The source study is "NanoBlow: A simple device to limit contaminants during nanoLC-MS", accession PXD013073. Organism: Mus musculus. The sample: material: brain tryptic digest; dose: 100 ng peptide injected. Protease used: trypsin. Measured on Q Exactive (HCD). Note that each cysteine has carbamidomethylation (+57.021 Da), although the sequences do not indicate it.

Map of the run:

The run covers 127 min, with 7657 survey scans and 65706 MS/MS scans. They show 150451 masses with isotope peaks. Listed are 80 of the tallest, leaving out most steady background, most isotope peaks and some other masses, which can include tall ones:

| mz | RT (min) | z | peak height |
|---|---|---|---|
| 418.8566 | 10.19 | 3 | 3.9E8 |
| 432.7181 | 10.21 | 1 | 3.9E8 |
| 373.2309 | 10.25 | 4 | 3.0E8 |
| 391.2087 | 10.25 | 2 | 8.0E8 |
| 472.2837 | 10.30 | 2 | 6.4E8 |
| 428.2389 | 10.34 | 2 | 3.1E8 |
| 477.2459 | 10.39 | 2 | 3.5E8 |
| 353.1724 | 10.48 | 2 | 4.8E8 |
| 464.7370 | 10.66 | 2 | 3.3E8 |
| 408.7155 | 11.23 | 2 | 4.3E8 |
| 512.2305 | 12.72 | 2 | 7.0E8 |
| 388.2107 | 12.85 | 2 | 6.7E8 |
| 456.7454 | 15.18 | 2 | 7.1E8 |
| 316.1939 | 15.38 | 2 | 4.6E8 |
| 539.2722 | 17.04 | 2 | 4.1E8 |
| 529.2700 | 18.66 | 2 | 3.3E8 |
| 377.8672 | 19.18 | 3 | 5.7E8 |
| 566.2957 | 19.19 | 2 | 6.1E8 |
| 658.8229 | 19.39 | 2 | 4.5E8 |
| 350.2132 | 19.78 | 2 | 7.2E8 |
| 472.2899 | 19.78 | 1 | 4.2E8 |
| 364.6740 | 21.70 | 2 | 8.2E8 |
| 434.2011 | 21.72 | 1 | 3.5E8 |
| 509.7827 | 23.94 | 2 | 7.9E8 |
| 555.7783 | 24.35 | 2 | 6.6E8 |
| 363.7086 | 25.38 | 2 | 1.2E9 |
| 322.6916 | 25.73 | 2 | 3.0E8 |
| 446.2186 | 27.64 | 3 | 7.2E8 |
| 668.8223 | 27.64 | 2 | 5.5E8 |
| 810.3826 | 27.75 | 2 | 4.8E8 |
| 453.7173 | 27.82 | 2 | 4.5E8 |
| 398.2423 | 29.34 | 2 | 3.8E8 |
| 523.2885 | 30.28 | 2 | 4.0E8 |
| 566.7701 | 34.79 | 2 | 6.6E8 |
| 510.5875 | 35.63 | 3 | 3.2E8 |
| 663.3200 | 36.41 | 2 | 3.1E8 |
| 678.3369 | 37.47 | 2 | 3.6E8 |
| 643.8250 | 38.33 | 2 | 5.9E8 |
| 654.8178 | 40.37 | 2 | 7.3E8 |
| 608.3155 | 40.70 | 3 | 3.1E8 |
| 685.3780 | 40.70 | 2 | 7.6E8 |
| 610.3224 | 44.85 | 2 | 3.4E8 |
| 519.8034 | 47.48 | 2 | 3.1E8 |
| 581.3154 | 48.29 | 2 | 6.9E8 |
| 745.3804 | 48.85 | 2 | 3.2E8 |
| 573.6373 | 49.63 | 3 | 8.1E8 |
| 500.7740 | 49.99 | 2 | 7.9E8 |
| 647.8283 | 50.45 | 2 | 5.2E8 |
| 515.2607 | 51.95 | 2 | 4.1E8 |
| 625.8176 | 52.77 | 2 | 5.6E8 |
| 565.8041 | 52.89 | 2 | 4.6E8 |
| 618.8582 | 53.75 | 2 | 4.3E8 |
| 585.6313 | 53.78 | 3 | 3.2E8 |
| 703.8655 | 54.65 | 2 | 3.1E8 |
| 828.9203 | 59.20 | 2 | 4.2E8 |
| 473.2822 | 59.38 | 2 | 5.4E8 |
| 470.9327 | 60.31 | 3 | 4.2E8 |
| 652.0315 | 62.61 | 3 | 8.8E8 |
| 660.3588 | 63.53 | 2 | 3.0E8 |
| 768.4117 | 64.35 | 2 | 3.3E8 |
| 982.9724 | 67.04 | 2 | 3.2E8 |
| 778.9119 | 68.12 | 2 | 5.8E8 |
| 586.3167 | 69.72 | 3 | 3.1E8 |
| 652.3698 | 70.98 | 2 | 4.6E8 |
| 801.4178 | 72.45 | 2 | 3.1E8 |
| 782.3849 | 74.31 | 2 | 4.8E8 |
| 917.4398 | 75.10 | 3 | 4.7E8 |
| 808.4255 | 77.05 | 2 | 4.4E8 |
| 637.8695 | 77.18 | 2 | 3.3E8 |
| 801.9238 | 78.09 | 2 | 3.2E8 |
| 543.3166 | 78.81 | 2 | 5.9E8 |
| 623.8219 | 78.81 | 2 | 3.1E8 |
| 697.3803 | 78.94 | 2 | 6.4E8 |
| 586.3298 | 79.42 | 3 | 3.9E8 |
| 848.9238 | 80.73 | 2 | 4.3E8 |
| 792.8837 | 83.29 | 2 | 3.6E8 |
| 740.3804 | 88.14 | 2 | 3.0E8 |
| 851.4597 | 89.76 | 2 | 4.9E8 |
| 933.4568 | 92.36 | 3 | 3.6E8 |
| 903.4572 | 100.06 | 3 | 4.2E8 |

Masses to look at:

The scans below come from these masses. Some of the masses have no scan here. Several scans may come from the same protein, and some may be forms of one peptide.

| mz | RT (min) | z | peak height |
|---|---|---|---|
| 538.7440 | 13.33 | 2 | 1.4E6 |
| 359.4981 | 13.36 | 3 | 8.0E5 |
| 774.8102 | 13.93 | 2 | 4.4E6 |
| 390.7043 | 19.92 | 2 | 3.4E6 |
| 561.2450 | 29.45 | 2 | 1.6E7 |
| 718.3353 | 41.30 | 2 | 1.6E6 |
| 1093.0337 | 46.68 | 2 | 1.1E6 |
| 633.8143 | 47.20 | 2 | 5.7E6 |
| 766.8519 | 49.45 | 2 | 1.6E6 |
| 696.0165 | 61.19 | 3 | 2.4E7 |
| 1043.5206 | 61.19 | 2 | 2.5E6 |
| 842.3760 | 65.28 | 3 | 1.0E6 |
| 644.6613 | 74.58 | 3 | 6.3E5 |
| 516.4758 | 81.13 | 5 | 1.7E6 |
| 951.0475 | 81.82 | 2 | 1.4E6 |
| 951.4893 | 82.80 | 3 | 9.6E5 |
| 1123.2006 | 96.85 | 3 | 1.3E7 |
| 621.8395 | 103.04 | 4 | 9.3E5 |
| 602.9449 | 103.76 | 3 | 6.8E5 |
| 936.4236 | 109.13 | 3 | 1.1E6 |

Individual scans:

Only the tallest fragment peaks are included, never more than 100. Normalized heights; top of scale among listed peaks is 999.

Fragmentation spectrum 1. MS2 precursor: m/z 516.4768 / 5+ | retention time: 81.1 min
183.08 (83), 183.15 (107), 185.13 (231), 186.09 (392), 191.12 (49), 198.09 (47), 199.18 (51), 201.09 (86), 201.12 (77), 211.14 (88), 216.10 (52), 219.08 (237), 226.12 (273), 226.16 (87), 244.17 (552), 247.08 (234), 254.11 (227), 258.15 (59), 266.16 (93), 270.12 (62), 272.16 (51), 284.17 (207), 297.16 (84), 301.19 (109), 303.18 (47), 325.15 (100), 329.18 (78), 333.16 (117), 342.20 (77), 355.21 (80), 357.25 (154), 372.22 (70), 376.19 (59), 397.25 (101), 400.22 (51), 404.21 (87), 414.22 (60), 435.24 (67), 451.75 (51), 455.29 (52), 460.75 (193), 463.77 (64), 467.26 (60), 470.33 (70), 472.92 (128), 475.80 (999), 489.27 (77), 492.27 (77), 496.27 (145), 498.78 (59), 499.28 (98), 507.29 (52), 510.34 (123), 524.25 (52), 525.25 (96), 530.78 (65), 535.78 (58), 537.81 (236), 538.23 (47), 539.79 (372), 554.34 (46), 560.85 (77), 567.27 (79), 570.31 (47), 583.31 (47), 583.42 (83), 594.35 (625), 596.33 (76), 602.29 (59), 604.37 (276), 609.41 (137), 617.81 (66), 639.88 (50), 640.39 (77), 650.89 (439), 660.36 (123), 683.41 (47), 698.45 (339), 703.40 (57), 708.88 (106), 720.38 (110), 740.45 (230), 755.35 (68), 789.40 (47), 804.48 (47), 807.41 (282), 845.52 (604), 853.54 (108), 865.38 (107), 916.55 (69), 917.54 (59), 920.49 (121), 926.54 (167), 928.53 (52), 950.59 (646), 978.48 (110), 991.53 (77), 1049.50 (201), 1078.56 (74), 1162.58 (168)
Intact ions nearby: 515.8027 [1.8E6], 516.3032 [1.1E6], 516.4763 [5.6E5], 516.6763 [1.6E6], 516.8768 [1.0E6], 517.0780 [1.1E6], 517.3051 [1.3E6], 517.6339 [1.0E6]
Ion assignments:
  539.79 y10(2+)
  807.41 y7
  226.12 internal-PGA
  185.13 b2
  284.17 y2
  1049.50 b11
  460.75 y8(2+)
  1162.58 b12
  496.27 y9(2+)
  472.92 y14(3+)
  660.36 y13(2+)
  920.49 y8
  720.38 y6
  708.88 y14(2+)
  525.25 b11(2+)
  266.16 y2-H2O
  404.21 y7(2+)
  355.21 y3
  329.18 internal-GALS
  492.27 y4
  991.53 y9
  596.33 y11(2+)
  1078.56 y10
  530.78 y10-H2O(2+)
  451.75 y8-H2O(2+)
  272.16 internal-ALS
  303.18 y5(2+)
  789.40 y7-H2O
Interpretation: ALANAAGHLDDLPGALSALSDLHAHK (99%)
Protein: a variant or close relative of Hemoglobin subunit alpha (Hba, P01942)

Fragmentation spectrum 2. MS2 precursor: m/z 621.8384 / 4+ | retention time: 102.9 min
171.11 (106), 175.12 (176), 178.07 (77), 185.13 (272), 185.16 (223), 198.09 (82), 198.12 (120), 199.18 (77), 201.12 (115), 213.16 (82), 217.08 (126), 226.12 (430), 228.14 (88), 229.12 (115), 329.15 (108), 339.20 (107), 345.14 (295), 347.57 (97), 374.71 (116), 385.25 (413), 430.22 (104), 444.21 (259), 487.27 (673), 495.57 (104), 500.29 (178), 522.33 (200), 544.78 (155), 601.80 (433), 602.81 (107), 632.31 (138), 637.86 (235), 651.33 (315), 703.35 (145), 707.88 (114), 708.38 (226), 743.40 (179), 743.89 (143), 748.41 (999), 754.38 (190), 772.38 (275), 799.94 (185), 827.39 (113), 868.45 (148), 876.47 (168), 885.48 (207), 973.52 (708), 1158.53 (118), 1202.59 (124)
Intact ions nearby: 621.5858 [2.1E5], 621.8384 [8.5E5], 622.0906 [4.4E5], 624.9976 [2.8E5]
Ion assignments: -
Interpretation: unknown

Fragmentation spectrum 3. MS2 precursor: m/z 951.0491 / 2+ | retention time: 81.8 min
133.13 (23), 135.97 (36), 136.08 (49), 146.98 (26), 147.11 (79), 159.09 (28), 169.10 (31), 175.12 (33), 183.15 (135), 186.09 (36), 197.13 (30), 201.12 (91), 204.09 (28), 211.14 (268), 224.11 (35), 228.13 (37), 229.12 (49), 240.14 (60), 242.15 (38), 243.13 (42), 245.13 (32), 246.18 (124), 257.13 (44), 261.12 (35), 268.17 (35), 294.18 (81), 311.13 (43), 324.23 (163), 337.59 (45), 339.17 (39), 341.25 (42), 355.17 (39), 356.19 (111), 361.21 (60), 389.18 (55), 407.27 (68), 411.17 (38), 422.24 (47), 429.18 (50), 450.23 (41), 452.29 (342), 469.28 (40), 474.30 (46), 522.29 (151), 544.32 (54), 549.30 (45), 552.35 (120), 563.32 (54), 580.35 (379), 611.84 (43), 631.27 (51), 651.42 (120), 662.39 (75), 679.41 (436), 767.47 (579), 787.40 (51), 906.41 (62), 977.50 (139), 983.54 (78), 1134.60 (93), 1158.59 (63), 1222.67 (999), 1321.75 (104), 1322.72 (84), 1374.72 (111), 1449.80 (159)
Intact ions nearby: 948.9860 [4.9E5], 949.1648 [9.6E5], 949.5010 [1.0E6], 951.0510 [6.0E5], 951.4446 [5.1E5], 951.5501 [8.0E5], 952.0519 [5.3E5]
Ion assignments:
  1222.67 y12
  767.47 y7
  679.41 b7
  580.35 b6
  452.29 b4
  211.14 b2
  324.23 b3
  1449.80 y15
  522.29 internal-PPVLD
  183.15 a2
  246.18 y2
  552.35 a6
  651.42 a7
  356.19 internal-QGAV
  1321.75 y13
  201.12 internal-LD-CO
  294.18 internal-PPV
  147.11 y1
  983.54 y9
  662.39 b7-NH3
  407.27 internal-PPVL
  361.21 y3
  240.14 internal-PAA
  563.32 b6-NH3
  229.12 internal-LD
  474.30 y4
  257.13 internal-QGA
  611.84 y12(2+)
  242.15 internal-LQ
  228.13 internal-GAV
  186.09 internal-QG
  268.17 internal-AVP
  169.10 internal-PA
  197.13 internal-VP
Interpretation: PLLQGAVPAASEPPVLDVK (99%)
Protein: Cytochrome b-c1 complex subunit Rieske, mitochondrial (Uqcrfs1, Q9CR68)

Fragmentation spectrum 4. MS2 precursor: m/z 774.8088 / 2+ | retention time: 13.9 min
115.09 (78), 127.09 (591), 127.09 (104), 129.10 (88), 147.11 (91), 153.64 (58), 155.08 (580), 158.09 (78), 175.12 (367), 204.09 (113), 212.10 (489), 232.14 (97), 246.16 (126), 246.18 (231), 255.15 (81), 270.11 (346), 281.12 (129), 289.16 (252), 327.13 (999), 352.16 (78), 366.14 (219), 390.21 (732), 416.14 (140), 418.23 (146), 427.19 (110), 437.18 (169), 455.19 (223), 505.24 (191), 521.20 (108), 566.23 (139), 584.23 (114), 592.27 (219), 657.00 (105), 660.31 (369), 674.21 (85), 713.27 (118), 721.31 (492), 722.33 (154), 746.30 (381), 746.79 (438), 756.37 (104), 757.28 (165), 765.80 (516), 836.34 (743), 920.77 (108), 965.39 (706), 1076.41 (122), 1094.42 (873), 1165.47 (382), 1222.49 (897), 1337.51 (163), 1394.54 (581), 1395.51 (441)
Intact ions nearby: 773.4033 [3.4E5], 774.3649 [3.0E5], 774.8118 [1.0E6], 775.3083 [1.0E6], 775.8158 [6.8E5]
Ion assignments:
  327.13 b4
  1222.49 y12
  1094.42 y10
  836.34 y8
  390.21 y4
  965.39 y9
  127.09 a2
  1394.54 y14
  155.08 b2
  765.80 parent-H2O(2+)
  721.31 y7
  212.10 b3
  1165.47 y11
  746.30 y15(2+)
  175.12 y1
  270.11 internal-PGD
  289.16 y3
  455.19 b6
  592.27 y6
  366.14 b5-H2O
  505.24 y5
  437.18 b6-H2O
  1337.51 y13
  566.23 b7-H2O
  1076.41 y10-H2O
  713.27 b8
  584.23 b7
  427.19 a6
  232.14 y2
  158.09 y1-NH3
Interpretation: GPGDGAEEDESN(deam)TGGR (99%)
Protein: Cell cycle exit and neuronal differentiation protein 1 (Cend1, Q9JKC6)

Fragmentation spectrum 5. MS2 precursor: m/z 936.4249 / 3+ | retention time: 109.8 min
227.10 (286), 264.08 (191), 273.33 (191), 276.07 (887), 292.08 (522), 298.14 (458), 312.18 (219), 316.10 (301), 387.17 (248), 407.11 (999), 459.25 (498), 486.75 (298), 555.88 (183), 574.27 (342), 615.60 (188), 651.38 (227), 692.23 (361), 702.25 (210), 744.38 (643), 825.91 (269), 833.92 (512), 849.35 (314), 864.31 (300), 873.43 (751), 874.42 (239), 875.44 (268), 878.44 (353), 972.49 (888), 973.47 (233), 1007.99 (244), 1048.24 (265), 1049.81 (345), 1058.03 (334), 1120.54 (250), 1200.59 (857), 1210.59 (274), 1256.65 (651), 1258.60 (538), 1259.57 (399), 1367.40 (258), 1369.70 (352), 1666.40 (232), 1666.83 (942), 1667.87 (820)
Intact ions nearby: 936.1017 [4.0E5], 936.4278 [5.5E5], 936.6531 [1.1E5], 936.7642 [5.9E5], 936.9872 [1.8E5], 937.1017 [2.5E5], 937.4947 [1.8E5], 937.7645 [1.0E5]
Ion assignments:
  407.11 b3
  1666.83 y15
  972.49 y8
  276.07 internal-CD
  1200.59 y22(2+)
  873.43 y7
  1256.65 y11
  744.38 y6
  292.08 b2
  833.92 y15(2+)
  459.25 y3
  298.14 internal-PEA
  692.23 b6
  1369.70 y12
  574.27 y4
  1058.03 y19(2+)
  864.31 b8
  486.75 y8(2+)
  227.10 internal-EP
  387.17 internal-PGMT
  312.18 y2
  264.08 a2
Interpretation: MCDPGMTAFEPEALGNLVEGLDFHR isolated at M+1 (85%); else anything else (15%)
Protein: Calcium/calmodulin-dependent protein kinase type II subunit alpha (Camk2a, P11798)

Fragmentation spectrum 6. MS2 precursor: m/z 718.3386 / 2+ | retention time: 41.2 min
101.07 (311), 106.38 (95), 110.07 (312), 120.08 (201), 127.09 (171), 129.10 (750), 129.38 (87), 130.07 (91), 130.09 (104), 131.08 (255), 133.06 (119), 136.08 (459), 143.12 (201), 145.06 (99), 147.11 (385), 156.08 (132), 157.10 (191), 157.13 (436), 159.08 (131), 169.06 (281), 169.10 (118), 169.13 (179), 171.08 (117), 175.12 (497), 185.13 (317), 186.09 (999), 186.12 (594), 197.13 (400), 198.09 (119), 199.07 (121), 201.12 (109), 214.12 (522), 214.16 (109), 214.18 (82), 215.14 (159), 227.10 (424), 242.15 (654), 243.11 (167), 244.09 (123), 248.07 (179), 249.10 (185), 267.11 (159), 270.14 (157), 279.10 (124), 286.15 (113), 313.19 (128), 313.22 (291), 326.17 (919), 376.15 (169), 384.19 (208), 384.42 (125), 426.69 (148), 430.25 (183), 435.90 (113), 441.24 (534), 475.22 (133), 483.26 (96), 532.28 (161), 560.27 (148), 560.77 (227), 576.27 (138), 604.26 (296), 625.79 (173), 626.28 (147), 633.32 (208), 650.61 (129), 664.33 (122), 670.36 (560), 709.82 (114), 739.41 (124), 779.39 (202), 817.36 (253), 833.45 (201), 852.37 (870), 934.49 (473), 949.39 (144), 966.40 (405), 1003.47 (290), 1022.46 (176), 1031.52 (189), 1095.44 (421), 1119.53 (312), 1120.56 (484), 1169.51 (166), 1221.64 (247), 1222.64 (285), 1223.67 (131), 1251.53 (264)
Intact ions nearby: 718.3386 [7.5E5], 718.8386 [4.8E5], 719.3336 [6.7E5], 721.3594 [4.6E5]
Ion assignments:
  852.37 y6
  242.15 b3
  175.12 y1
  136.08 Imm-Y
  157.13 a2
  1095.44 y8
  966.40 y7
  185.13 b2
  101.07 Imm-Q
  1251.53 y10
  426.69 y6(2+)
  626.28 y4
  949.39 y7-NH3
  664.33 b7-NH3
  709.82 parent-NH3(2+)
  286.15 y2-NH3
  214.16 a3
Interpretation: ALGVENPECYQR (99%)
Protein: Major facilitator superfamily domain-containing protein 4A (Mfsd4a, Q6PDC8)

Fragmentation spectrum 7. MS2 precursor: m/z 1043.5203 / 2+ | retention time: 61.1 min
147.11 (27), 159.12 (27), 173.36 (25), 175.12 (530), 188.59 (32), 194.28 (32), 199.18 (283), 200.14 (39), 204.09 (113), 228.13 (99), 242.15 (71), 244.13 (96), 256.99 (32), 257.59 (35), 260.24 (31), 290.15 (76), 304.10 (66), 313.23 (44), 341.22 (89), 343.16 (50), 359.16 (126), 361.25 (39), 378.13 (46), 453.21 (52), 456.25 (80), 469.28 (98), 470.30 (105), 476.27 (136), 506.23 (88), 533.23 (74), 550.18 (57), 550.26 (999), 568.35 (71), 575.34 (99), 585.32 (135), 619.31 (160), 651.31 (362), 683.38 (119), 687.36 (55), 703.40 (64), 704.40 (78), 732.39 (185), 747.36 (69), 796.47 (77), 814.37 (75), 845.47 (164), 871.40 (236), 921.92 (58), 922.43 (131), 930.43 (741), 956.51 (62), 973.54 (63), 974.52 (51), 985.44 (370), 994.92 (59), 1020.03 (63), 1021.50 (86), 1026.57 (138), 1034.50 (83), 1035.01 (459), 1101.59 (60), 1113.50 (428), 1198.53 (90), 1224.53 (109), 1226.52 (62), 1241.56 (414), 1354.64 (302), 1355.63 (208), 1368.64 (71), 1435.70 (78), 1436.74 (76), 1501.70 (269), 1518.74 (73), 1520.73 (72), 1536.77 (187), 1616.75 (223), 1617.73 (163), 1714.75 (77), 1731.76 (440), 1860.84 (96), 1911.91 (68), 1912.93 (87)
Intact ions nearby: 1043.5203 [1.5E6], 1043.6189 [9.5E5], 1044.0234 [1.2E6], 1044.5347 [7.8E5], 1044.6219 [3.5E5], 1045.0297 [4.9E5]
Ion assignments:
  550.26 y4
  930.43 y15(2+)
  175.12 y1
  1035.01 parent-NH3(2+)
  1731.76 y14
  1113.50 y9
  1241.56 y10
  985.44 y8
  651.31 y5
  1354.64 y11
  199.18 a2
  1501.70 y12
  871.40 y7
  1616.75 y13
  1536.77 b13
  732.39 b6
  845.47 b7
  585.32 b5
  359.16 internal-KDD
  1224.53 y10-NH3
  470.30 b4
  244.13 internal-KD
  506.23 internal-KDDF
  1034.50 parent-H2O(2+)
  704.40 a6
  1714.75 y14-NH3
  290.15 y2
  814.37 y6
  533.23 y4-NH3
  242.15 internal-LQ
  1911.91 b16
  973.54 b8
  956.51 b8-NH3
  1101.59 b9
  921.92 y15-NH3(2+)
  453.21 y3
  378.13 internal-DDF
Interpretation: LIKDDFLQQNGYTPYDR (99%)
Protein: V-type proton ATPase catalytic subunit A (Atp6v1a, P50516)

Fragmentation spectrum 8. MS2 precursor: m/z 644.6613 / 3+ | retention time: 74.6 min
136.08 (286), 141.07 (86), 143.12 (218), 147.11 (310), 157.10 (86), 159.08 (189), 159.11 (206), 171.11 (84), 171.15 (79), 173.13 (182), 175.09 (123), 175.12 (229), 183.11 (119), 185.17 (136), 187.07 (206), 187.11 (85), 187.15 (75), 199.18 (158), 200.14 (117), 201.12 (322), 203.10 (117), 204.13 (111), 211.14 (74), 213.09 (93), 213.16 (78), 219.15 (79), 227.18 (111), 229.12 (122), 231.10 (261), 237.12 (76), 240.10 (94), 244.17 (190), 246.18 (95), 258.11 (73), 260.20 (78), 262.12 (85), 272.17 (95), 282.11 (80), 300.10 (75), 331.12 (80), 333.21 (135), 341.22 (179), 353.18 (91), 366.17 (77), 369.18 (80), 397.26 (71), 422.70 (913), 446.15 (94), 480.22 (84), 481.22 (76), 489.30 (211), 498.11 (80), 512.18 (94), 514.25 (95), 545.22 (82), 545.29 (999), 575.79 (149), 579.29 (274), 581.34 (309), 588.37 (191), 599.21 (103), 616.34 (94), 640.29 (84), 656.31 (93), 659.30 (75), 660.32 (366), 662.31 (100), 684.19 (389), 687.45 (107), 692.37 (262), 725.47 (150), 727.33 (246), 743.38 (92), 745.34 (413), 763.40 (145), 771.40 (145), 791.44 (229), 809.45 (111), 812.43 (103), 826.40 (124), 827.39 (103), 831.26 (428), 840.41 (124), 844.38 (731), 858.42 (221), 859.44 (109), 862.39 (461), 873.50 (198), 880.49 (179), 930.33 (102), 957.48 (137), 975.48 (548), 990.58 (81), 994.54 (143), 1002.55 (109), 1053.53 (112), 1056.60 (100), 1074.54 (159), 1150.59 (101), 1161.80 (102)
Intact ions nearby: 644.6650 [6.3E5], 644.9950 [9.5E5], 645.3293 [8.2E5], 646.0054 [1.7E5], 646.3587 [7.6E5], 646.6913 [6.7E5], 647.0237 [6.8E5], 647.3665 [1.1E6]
Ion assignments:
  545.29 y5
  422.70 y7-H2O(2+)
  844.38 y7-H2O
  975.48 y8
  862.39 y7
  745.34 b8
  660.32 y6
  201.12 b2
  147.11 y1
  727.33 b8-H2O
  858.42 b9
  173.13 a2
  1074.54 y9
  957.48 b10
  333.21 y3
  840.41 b9-H2O
  183.11 b2-H2O
  246.18 y2
  331.12 internal-GSDA
Interpretation: ISVGSDADLVIW(ox)DPDSVK (90%)
Protein: Dihydropyrimidinase-related protein 2 (Dpysl2, O08553)

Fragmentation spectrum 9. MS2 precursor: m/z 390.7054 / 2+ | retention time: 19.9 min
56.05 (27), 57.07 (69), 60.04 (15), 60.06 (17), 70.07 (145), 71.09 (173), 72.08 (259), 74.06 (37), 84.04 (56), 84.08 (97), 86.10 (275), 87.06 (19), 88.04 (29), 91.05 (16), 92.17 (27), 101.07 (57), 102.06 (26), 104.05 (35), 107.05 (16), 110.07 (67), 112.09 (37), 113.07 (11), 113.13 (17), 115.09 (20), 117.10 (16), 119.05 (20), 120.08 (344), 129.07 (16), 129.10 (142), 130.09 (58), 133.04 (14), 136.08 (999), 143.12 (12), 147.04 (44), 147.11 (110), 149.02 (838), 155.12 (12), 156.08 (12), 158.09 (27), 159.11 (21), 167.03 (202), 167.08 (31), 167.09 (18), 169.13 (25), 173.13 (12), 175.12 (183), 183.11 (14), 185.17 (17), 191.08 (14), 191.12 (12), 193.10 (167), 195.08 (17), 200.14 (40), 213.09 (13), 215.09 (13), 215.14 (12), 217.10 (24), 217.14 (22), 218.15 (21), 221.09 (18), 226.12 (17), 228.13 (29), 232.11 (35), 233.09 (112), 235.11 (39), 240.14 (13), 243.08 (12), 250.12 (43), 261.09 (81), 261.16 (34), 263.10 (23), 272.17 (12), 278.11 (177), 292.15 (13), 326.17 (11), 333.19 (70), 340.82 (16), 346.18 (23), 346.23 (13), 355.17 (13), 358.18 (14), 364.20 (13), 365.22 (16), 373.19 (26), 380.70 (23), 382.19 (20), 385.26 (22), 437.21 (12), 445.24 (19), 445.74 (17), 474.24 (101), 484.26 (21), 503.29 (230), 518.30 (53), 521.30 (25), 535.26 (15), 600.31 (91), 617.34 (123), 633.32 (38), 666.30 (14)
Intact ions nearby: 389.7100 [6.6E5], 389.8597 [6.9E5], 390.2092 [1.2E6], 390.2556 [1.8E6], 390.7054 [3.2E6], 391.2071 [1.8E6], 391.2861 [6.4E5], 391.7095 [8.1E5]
Ion assignments:
  136.08 Imm-Y
  86.10 Imm-L/I
  503.29 y5
  175.12 y1
  278.11 b2
  617.34 y6
  600.31 y6-NH3
  261.09 b2-NH3
  333.19 y3
  250.12 a2
  74.06 Imm-T
  112.09 Imm-R-NH3
  228.13 internal-LGG
  158.09 y1-NH3
  373.19 b3-H2O
  382.19 parent-NH3(2+)
  87.06 Imm-N
Interpretation: YNLGGTR (85%); else anything else (15%)
Protein: Contactin-associated protein-like 2 (Cntnap2, Q9CPW0) (or a close relative)

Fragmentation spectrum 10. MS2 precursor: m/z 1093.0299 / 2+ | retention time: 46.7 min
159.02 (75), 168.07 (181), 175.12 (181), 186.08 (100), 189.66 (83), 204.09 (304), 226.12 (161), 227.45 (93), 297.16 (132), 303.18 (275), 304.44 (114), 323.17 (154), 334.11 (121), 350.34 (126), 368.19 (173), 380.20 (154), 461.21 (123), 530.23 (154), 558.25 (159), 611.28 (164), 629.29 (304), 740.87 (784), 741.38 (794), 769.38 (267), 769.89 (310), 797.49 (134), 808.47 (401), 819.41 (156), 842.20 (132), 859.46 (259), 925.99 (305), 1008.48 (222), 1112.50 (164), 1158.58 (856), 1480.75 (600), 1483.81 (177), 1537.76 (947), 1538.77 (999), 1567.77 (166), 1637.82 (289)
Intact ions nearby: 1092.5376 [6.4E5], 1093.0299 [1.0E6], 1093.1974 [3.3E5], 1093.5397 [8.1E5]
Ion assignments:
  1538.77 y14 isotope
  1537.76 y14
  1158.58 y10
  741.38 y13(2+) isotope
  740.87 y13(2+)
  1480.75 y13
  769.89 y14(2+) isotope
  629.29 b8-H2O
  303.18 y2
  769.38 y14(2+)
  859.46 y7
  1008.48 b12-H2O
  175.12 y1
  226.12 internal-PQ
  323.17 internal-PPQ
  380.20 internal-GPPQ
  530.23 b7-H2O
  461.21 b6
Interpretation: SSGTGASVGPPQPSDQDTLVQR isolated at M+1 (75%); else anything else (25%)
Protein: PDZ and LIM domain protein 5 (Pdlim5, Q8CI51), if the peptide is right

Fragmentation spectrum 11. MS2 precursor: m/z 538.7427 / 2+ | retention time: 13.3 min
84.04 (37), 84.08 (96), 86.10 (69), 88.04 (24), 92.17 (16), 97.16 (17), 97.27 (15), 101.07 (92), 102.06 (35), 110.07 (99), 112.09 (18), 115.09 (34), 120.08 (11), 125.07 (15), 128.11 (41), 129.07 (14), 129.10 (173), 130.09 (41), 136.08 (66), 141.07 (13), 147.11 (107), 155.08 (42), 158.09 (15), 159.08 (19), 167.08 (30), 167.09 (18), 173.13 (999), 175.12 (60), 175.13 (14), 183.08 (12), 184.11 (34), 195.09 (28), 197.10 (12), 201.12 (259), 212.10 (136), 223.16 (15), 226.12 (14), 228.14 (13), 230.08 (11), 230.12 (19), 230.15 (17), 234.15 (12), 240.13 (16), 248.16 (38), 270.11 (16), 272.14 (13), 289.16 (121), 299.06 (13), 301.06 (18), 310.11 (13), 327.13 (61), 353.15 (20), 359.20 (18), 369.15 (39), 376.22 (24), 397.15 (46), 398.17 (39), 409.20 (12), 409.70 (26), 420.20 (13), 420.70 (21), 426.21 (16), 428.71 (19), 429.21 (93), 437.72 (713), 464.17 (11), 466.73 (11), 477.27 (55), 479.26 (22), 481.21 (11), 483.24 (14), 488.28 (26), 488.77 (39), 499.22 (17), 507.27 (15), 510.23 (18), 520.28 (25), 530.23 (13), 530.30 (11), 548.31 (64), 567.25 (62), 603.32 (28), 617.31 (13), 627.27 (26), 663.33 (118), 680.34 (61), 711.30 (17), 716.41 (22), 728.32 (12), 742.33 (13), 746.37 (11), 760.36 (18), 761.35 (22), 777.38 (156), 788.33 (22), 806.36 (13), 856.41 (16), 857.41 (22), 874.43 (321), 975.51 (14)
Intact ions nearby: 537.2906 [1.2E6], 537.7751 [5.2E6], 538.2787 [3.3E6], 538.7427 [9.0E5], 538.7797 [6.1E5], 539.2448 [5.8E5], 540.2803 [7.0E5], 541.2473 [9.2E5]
Ion assignments:
  437.72 y7(2+)
  874.43 y7
  289.16 y2
  110.07 Imm-H
  429.21 y7-NH3(2+)
  86.10 Imm-L/I
  136.08 Imm-Y
  567.25 y4
  680.34 y5
  175.12 y1
  397.15 b4
  369.15 a4
  88.04 Imm-D
  788.33 b7
  428.71 y7-H2O(2+)
  510.23 b5
  112.09 Imm-R-NH3
  856.41 y7-H2O
  158.09 y1-NH3
  272.14 y2-NH3
  530.23 parent-NH3(2+)
  409.20 y6(2+)
Interpretation: SN(deam)GHIYDNR (98%)
Protein: UDP-N-acetylglucosamine--peptide N-acetylglucosaminyltransferase 110 kDa subunit (Ogt, Q8CGY8)

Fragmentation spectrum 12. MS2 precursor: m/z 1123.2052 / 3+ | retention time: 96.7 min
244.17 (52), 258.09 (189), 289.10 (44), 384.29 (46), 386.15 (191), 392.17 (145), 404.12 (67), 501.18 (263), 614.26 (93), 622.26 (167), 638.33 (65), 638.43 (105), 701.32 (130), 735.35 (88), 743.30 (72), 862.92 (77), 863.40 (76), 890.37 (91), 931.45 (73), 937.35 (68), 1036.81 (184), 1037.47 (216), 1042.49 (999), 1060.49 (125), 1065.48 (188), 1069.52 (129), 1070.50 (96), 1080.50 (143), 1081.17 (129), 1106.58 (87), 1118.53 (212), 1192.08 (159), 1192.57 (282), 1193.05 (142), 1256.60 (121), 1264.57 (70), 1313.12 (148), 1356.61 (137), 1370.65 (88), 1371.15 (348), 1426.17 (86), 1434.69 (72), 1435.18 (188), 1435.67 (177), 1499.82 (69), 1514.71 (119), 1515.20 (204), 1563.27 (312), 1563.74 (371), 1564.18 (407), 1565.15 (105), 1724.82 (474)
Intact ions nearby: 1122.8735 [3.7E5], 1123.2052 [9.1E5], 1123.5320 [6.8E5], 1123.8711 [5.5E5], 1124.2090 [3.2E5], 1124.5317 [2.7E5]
Ion assignments:
  1724.82 y16
  1563.74 y27(2+)
  1192.57 y21(2+) isotope
  1118.53 y20(2+)
  1515.20 y26(2+)
  1065.48 y9
  1435.18 y25(2+)
  622.26 y5
  1192.08 y21(2+)
  1313.12 y23(2+)
  392.17 y3
  1080.50 y28(3+)
  1356.61 y12
  1060.49 y19-NH3(2+)
  1256.60 y22(2+)
  735.35 y6
  1370.65 y24(2+)
  1426.17 y25-H2O(2+)
  862.92 y16(2+)
  931.45 y17(2+)
  743.30 b7
  289.10 internal-AGC
Interpretation: AGLPCQ(deam)DLEFVQFHPTGIYGAGCLITEGCR (65%); else AGLPCQDLEFVQFHPTGIYGAGCLITEGCR isolated at M+1 (35%)
Protein: Succinate dehydrogenase [ubiquinone] flavoprotein subunit, mitochondrial (Sdha, Q8K2B3)

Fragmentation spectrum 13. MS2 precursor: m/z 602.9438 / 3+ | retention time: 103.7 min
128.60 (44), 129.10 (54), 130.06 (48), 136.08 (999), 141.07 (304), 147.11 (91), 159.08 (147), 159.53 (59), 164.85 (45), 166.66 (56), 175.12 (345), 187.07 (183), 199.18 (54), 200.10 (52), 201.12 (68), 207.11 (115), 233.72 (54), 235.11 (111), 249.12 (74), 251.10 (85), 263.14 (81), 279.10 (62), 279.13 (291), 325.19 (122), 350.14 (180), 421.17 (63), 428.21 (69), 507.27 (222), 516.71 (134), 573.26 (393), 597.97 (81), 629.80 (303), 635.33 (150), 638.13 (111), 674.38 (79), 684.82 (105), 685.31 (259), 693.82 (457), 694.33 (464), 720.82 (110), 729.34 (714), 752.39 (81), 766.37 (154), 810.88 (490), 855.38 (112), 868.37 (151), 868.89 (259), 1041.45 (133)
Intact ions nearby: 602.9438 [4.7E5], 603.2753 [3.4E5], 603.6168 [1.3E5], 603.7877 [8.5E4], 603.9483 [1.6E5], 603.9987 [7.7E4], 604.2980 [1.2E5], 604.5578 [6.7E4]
Ion assignments:
  136.08 Imm-Y
  729.34 y12(2+)
  810.88 y13(2+)
  694.33 y11(2+) isotope
  693.82 y11(2+)
  573.26 y9(2+)
  175.12 y1
  629.80 y10(2+)
  685.31 y11-NH3(2+)
  507.27 y4
  187.07 b2
  350.14 b3
  766.37 y6
  635.33 y5
  159.08 a2
  516.71 y8(2+)
  1041.45 b9
  207.11 internal-YA-CO
  235.11 internal-YA
  720.82 y12-NH3(2+)
  684.82 y11-H2O(2+)
  421.17 b4
  200.10 internal-AQ
Interpretation: ADYAQLLEDMQNAFR and a sodium ion in place of a proton (+21.982 Da), position not fixed by the fragments (90%)
Protein: V-type proton ATPase catalytic subunit A (Atp6v1a, P50516)

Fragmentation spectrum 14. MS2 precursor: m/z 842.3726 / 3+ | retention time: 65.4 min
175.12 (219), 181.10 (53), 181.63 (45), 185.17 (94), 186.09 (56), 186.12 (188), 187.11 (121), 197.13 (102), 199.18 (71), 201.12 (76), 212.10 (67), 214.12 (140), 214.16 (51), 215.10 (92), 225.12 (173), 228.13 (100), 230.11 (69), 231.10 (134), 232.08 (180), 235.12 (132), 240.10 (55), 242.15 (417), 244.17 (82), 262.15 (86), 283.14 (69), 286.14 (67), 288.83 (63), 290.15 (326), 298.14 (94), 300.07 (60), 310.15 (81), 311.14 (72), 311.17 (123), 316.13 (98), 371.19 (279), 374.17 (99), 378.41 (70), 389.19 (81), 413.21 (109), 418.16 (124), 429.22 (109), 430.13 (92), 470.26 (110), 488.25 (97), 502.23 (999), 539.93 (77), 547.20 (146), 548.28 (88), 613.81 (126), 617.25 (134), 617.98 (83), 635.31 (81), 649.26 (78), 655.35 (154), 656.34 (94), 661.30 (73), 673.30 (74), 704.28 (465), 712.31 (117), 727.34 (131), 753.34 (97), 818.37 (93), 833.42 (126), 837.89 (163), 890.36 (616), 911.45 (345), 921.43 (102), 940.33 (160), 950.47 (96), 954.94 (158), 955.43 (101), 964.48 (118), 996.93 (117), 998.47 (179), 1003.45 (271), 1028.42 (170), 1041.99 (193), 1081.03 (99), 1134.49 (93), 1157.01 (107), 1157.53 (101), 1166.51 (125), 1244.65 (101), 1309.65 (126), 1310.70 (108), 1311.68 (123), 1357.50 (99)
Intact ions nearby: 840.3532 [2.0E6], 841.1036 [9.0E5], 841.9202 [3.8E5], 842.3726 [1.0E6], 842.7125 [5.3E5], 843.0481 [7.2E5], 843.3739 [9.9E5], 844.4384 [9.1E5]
Ion assignments:
  502.23 y4
  890.36 y7
  704.28 y6
  242.15 b2
  290.15 y2
  371.19 b3
  1003.45 y8
  175.12 y1
  225.12 b2-NH3
  1028.42 y17(2+)
  954.94 b16(2+)
  617.25 y5
  833.42 b7
  470.26 b4
  753.34 b13-NH3(2+)
  818.37 b14(2+)
  214.16 a2
Interpretation: LQEVPHEGPM(ox)CDLLWSDPDDR (99%)
Protein: Serine/threonine-protein phosphatase 2A catalytic subunit alpha isoform (Ppp2ca, P63330) (or a close relative)

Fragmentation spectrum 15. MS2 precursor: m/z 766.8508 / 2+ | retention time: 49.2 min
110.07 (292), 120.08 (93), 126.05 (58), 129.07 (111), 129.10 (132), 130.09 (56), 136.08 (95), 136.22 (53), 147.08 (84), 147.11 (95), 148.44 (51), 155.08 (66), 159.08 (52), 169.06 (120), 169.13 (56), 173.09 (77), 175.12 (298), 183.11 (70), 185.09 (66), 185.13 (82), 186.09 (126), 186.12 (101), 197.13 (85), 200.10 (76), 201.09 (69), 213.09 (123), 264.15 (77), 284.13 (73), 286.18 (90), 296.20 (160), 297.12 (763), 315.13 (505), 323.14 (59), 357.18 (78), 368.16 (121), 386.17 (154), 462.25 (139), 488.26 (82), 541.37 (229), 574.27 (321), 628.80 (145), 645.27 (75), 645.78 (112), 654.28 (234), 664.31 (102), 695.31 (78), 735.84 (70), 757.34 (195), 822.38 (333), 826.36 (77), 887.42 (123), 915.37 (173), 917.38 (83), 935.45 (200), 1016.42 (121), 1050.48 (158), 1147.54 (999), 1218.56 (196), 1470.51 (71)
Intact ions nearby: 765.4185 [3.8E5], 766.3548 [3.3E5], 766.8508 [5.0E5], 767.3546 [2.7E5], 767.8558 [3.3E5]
Ion assignments:
  1147.54 y10
  297.12 b3-H2O
  315.13 b3
  822.38 y7
  574.27 y10(2+)
  175.12 y1
  935.45 y8
  1050.48 y9
  386.17 b4
  462.25 y3
  186.09 internal-GQ
  213.09 internal-PD
  368.16 b4-H2O
  169.06 b2-H2O
  664.31 y5
  200.10 internal-QA
  284.13 internal-APD
  185.09 internal-PD-CO
  159.08 a2
Interpretation: EGQAPDLGTSDWTR (99%)
Protein: Microtubule-associated protein tau (Mapt, P10637)

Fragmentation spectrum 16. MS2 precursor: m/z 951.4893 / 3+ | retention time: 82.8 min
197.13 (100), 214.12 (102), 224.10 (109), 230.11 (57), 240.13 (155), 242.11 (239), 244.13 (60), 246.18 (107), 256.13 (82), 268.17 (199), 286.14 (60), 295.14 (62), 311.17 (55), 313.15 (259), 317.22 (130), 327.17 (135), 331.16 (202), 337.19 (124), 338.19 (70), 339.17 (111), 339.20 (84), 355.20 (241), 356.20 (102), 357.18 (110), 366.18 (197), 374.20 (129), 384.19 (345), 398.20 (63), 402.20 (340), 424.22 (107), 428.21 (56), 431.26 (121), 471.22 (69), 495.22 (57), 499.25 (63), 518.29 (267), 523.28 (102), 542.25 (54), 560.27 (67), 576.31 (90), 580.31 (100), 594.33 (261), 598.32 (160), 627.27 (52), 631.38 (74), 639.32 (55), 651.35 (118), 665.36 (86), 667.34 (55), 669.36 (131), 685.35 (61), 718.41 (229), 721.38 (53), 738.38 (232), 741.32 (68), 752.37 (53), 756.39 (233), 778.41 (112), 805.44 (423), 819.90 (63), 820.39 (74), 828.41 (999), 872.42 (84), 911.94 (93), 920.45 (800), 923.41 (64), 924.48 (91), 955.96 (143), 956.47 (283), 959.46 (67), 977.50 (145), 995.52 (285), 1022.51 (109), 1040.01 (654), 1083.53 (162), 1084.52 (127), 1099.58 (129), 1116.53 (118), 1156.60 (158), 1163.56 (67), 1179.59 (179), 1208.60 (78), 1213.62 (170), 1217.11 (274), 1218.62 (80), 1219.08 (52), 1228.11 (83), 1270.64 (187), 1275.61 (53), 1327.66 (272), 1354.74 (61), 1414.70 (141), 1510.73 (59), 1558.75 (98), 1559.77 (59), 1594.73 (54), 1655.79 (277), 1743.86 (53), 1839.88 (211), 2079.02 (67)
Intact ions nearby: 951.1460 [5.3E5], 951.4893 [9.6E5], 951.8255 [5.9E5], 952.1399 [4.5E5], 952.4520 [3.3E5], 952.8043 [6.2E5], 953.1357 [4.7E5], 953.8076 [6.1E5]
Ion assignments:
  313.15 b4
  1213.62 y27(2+)
  523.28 b6
  580.31 b7
  256.13 b3
  1218.62 b28(2+)
  398.20 y4-H2O
  295.14 b4-H2O
  244.13 y2-H2O
  667.34 b8
  752.37 b17(2+)
Interpretation: GTPGIPGSPGSRGDPGIGVAGPPGPSGRPGDK isolated at M+1 (75%); else anything else (25%)
Protein: Collagen, type XXII, alpha 1 (Col22a1, E9Q7P1), if the peptide is right

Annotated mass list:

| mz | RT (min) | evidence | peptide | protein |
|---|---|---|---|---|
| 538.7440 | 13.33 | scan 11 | SN(deam)GHIYDNR | Ogt |
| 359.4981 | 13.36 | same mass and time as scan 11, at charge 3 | SN(deam)GHIYDNR | Ogt |
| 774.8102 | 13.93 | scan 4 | GPGDGAEEDESN(deam)TGGR | Cend1 |
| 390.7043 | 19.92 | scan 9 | YNLGGTR | Cntnap2 (or a close relative) |
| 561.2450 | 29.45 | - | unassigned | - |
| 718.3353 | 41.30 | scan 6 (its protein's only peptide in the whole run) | ALGVENPECYQR | Mfsd4a (rests on one peptide) |
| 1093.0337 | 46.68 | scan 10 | SSGTGASVGPPQPSDQDTLVQR isolated at M+1 (uncertain) | Pdlim5, if the peptide is right |
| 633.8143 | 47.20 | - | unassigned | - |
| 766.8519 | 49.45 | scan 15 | EGQAPDLGTSDWTR | Mapt |
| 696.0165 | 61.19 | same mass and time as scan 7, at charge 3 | LIKDDFLQQNGYTPYDR | Atp6v1a |
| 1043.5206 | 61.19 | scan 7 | LIKDDFLQQNGYTPYDR | Atp6v1a |
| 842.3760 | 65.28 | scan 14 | LQEVPHEGPM(ox)CDLLWSDPDDR | Ppp2ca (or a close relative) |
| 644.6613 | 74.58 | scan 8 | ISVGSDADLVIW(ox)DPDSVK | Dpysl2 |
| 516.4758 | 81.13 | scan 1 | ALANAAGHLDDLPGALSALSDLHAHK | a variant or close relative of Hba |
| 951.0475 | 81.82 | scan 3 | PLLQGAVPAASEPPVLDVK | Uqcrfs1 |
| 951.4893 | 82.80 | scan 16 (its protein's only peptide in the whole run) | GTPGIPGSPGSRGDPGIGVAGPPGPSGRPGDK isolated at M+1 (uncertain) | Col22a1, if the peptide is right (rests on one peptide) |
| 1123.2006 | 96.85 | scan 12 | AGLPCQ(deam)DLEFVQFHPTGIYGAGCLITEGCR (uncertain) | Sdha |
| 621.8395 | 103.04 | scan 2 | unassigned | - |
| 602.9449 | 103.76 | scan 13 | ADYAQLLEDMQNAFR and a sodium ion in place of a proton (+21.982 Da), position not fixed by the fragments | Atp6v1a |
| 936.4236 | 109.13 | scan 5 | MCDPGMTAFEPEALGNLVEGLDFHR isolated at M+1 | Camk2a |

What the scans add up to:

- Scans 7 and 13: 2 peptides of V-type proton ATPase catalytic subunit A (Atp6v1a, P50516). These scans cover residues 514-530 and 599-613 of its 617 residues.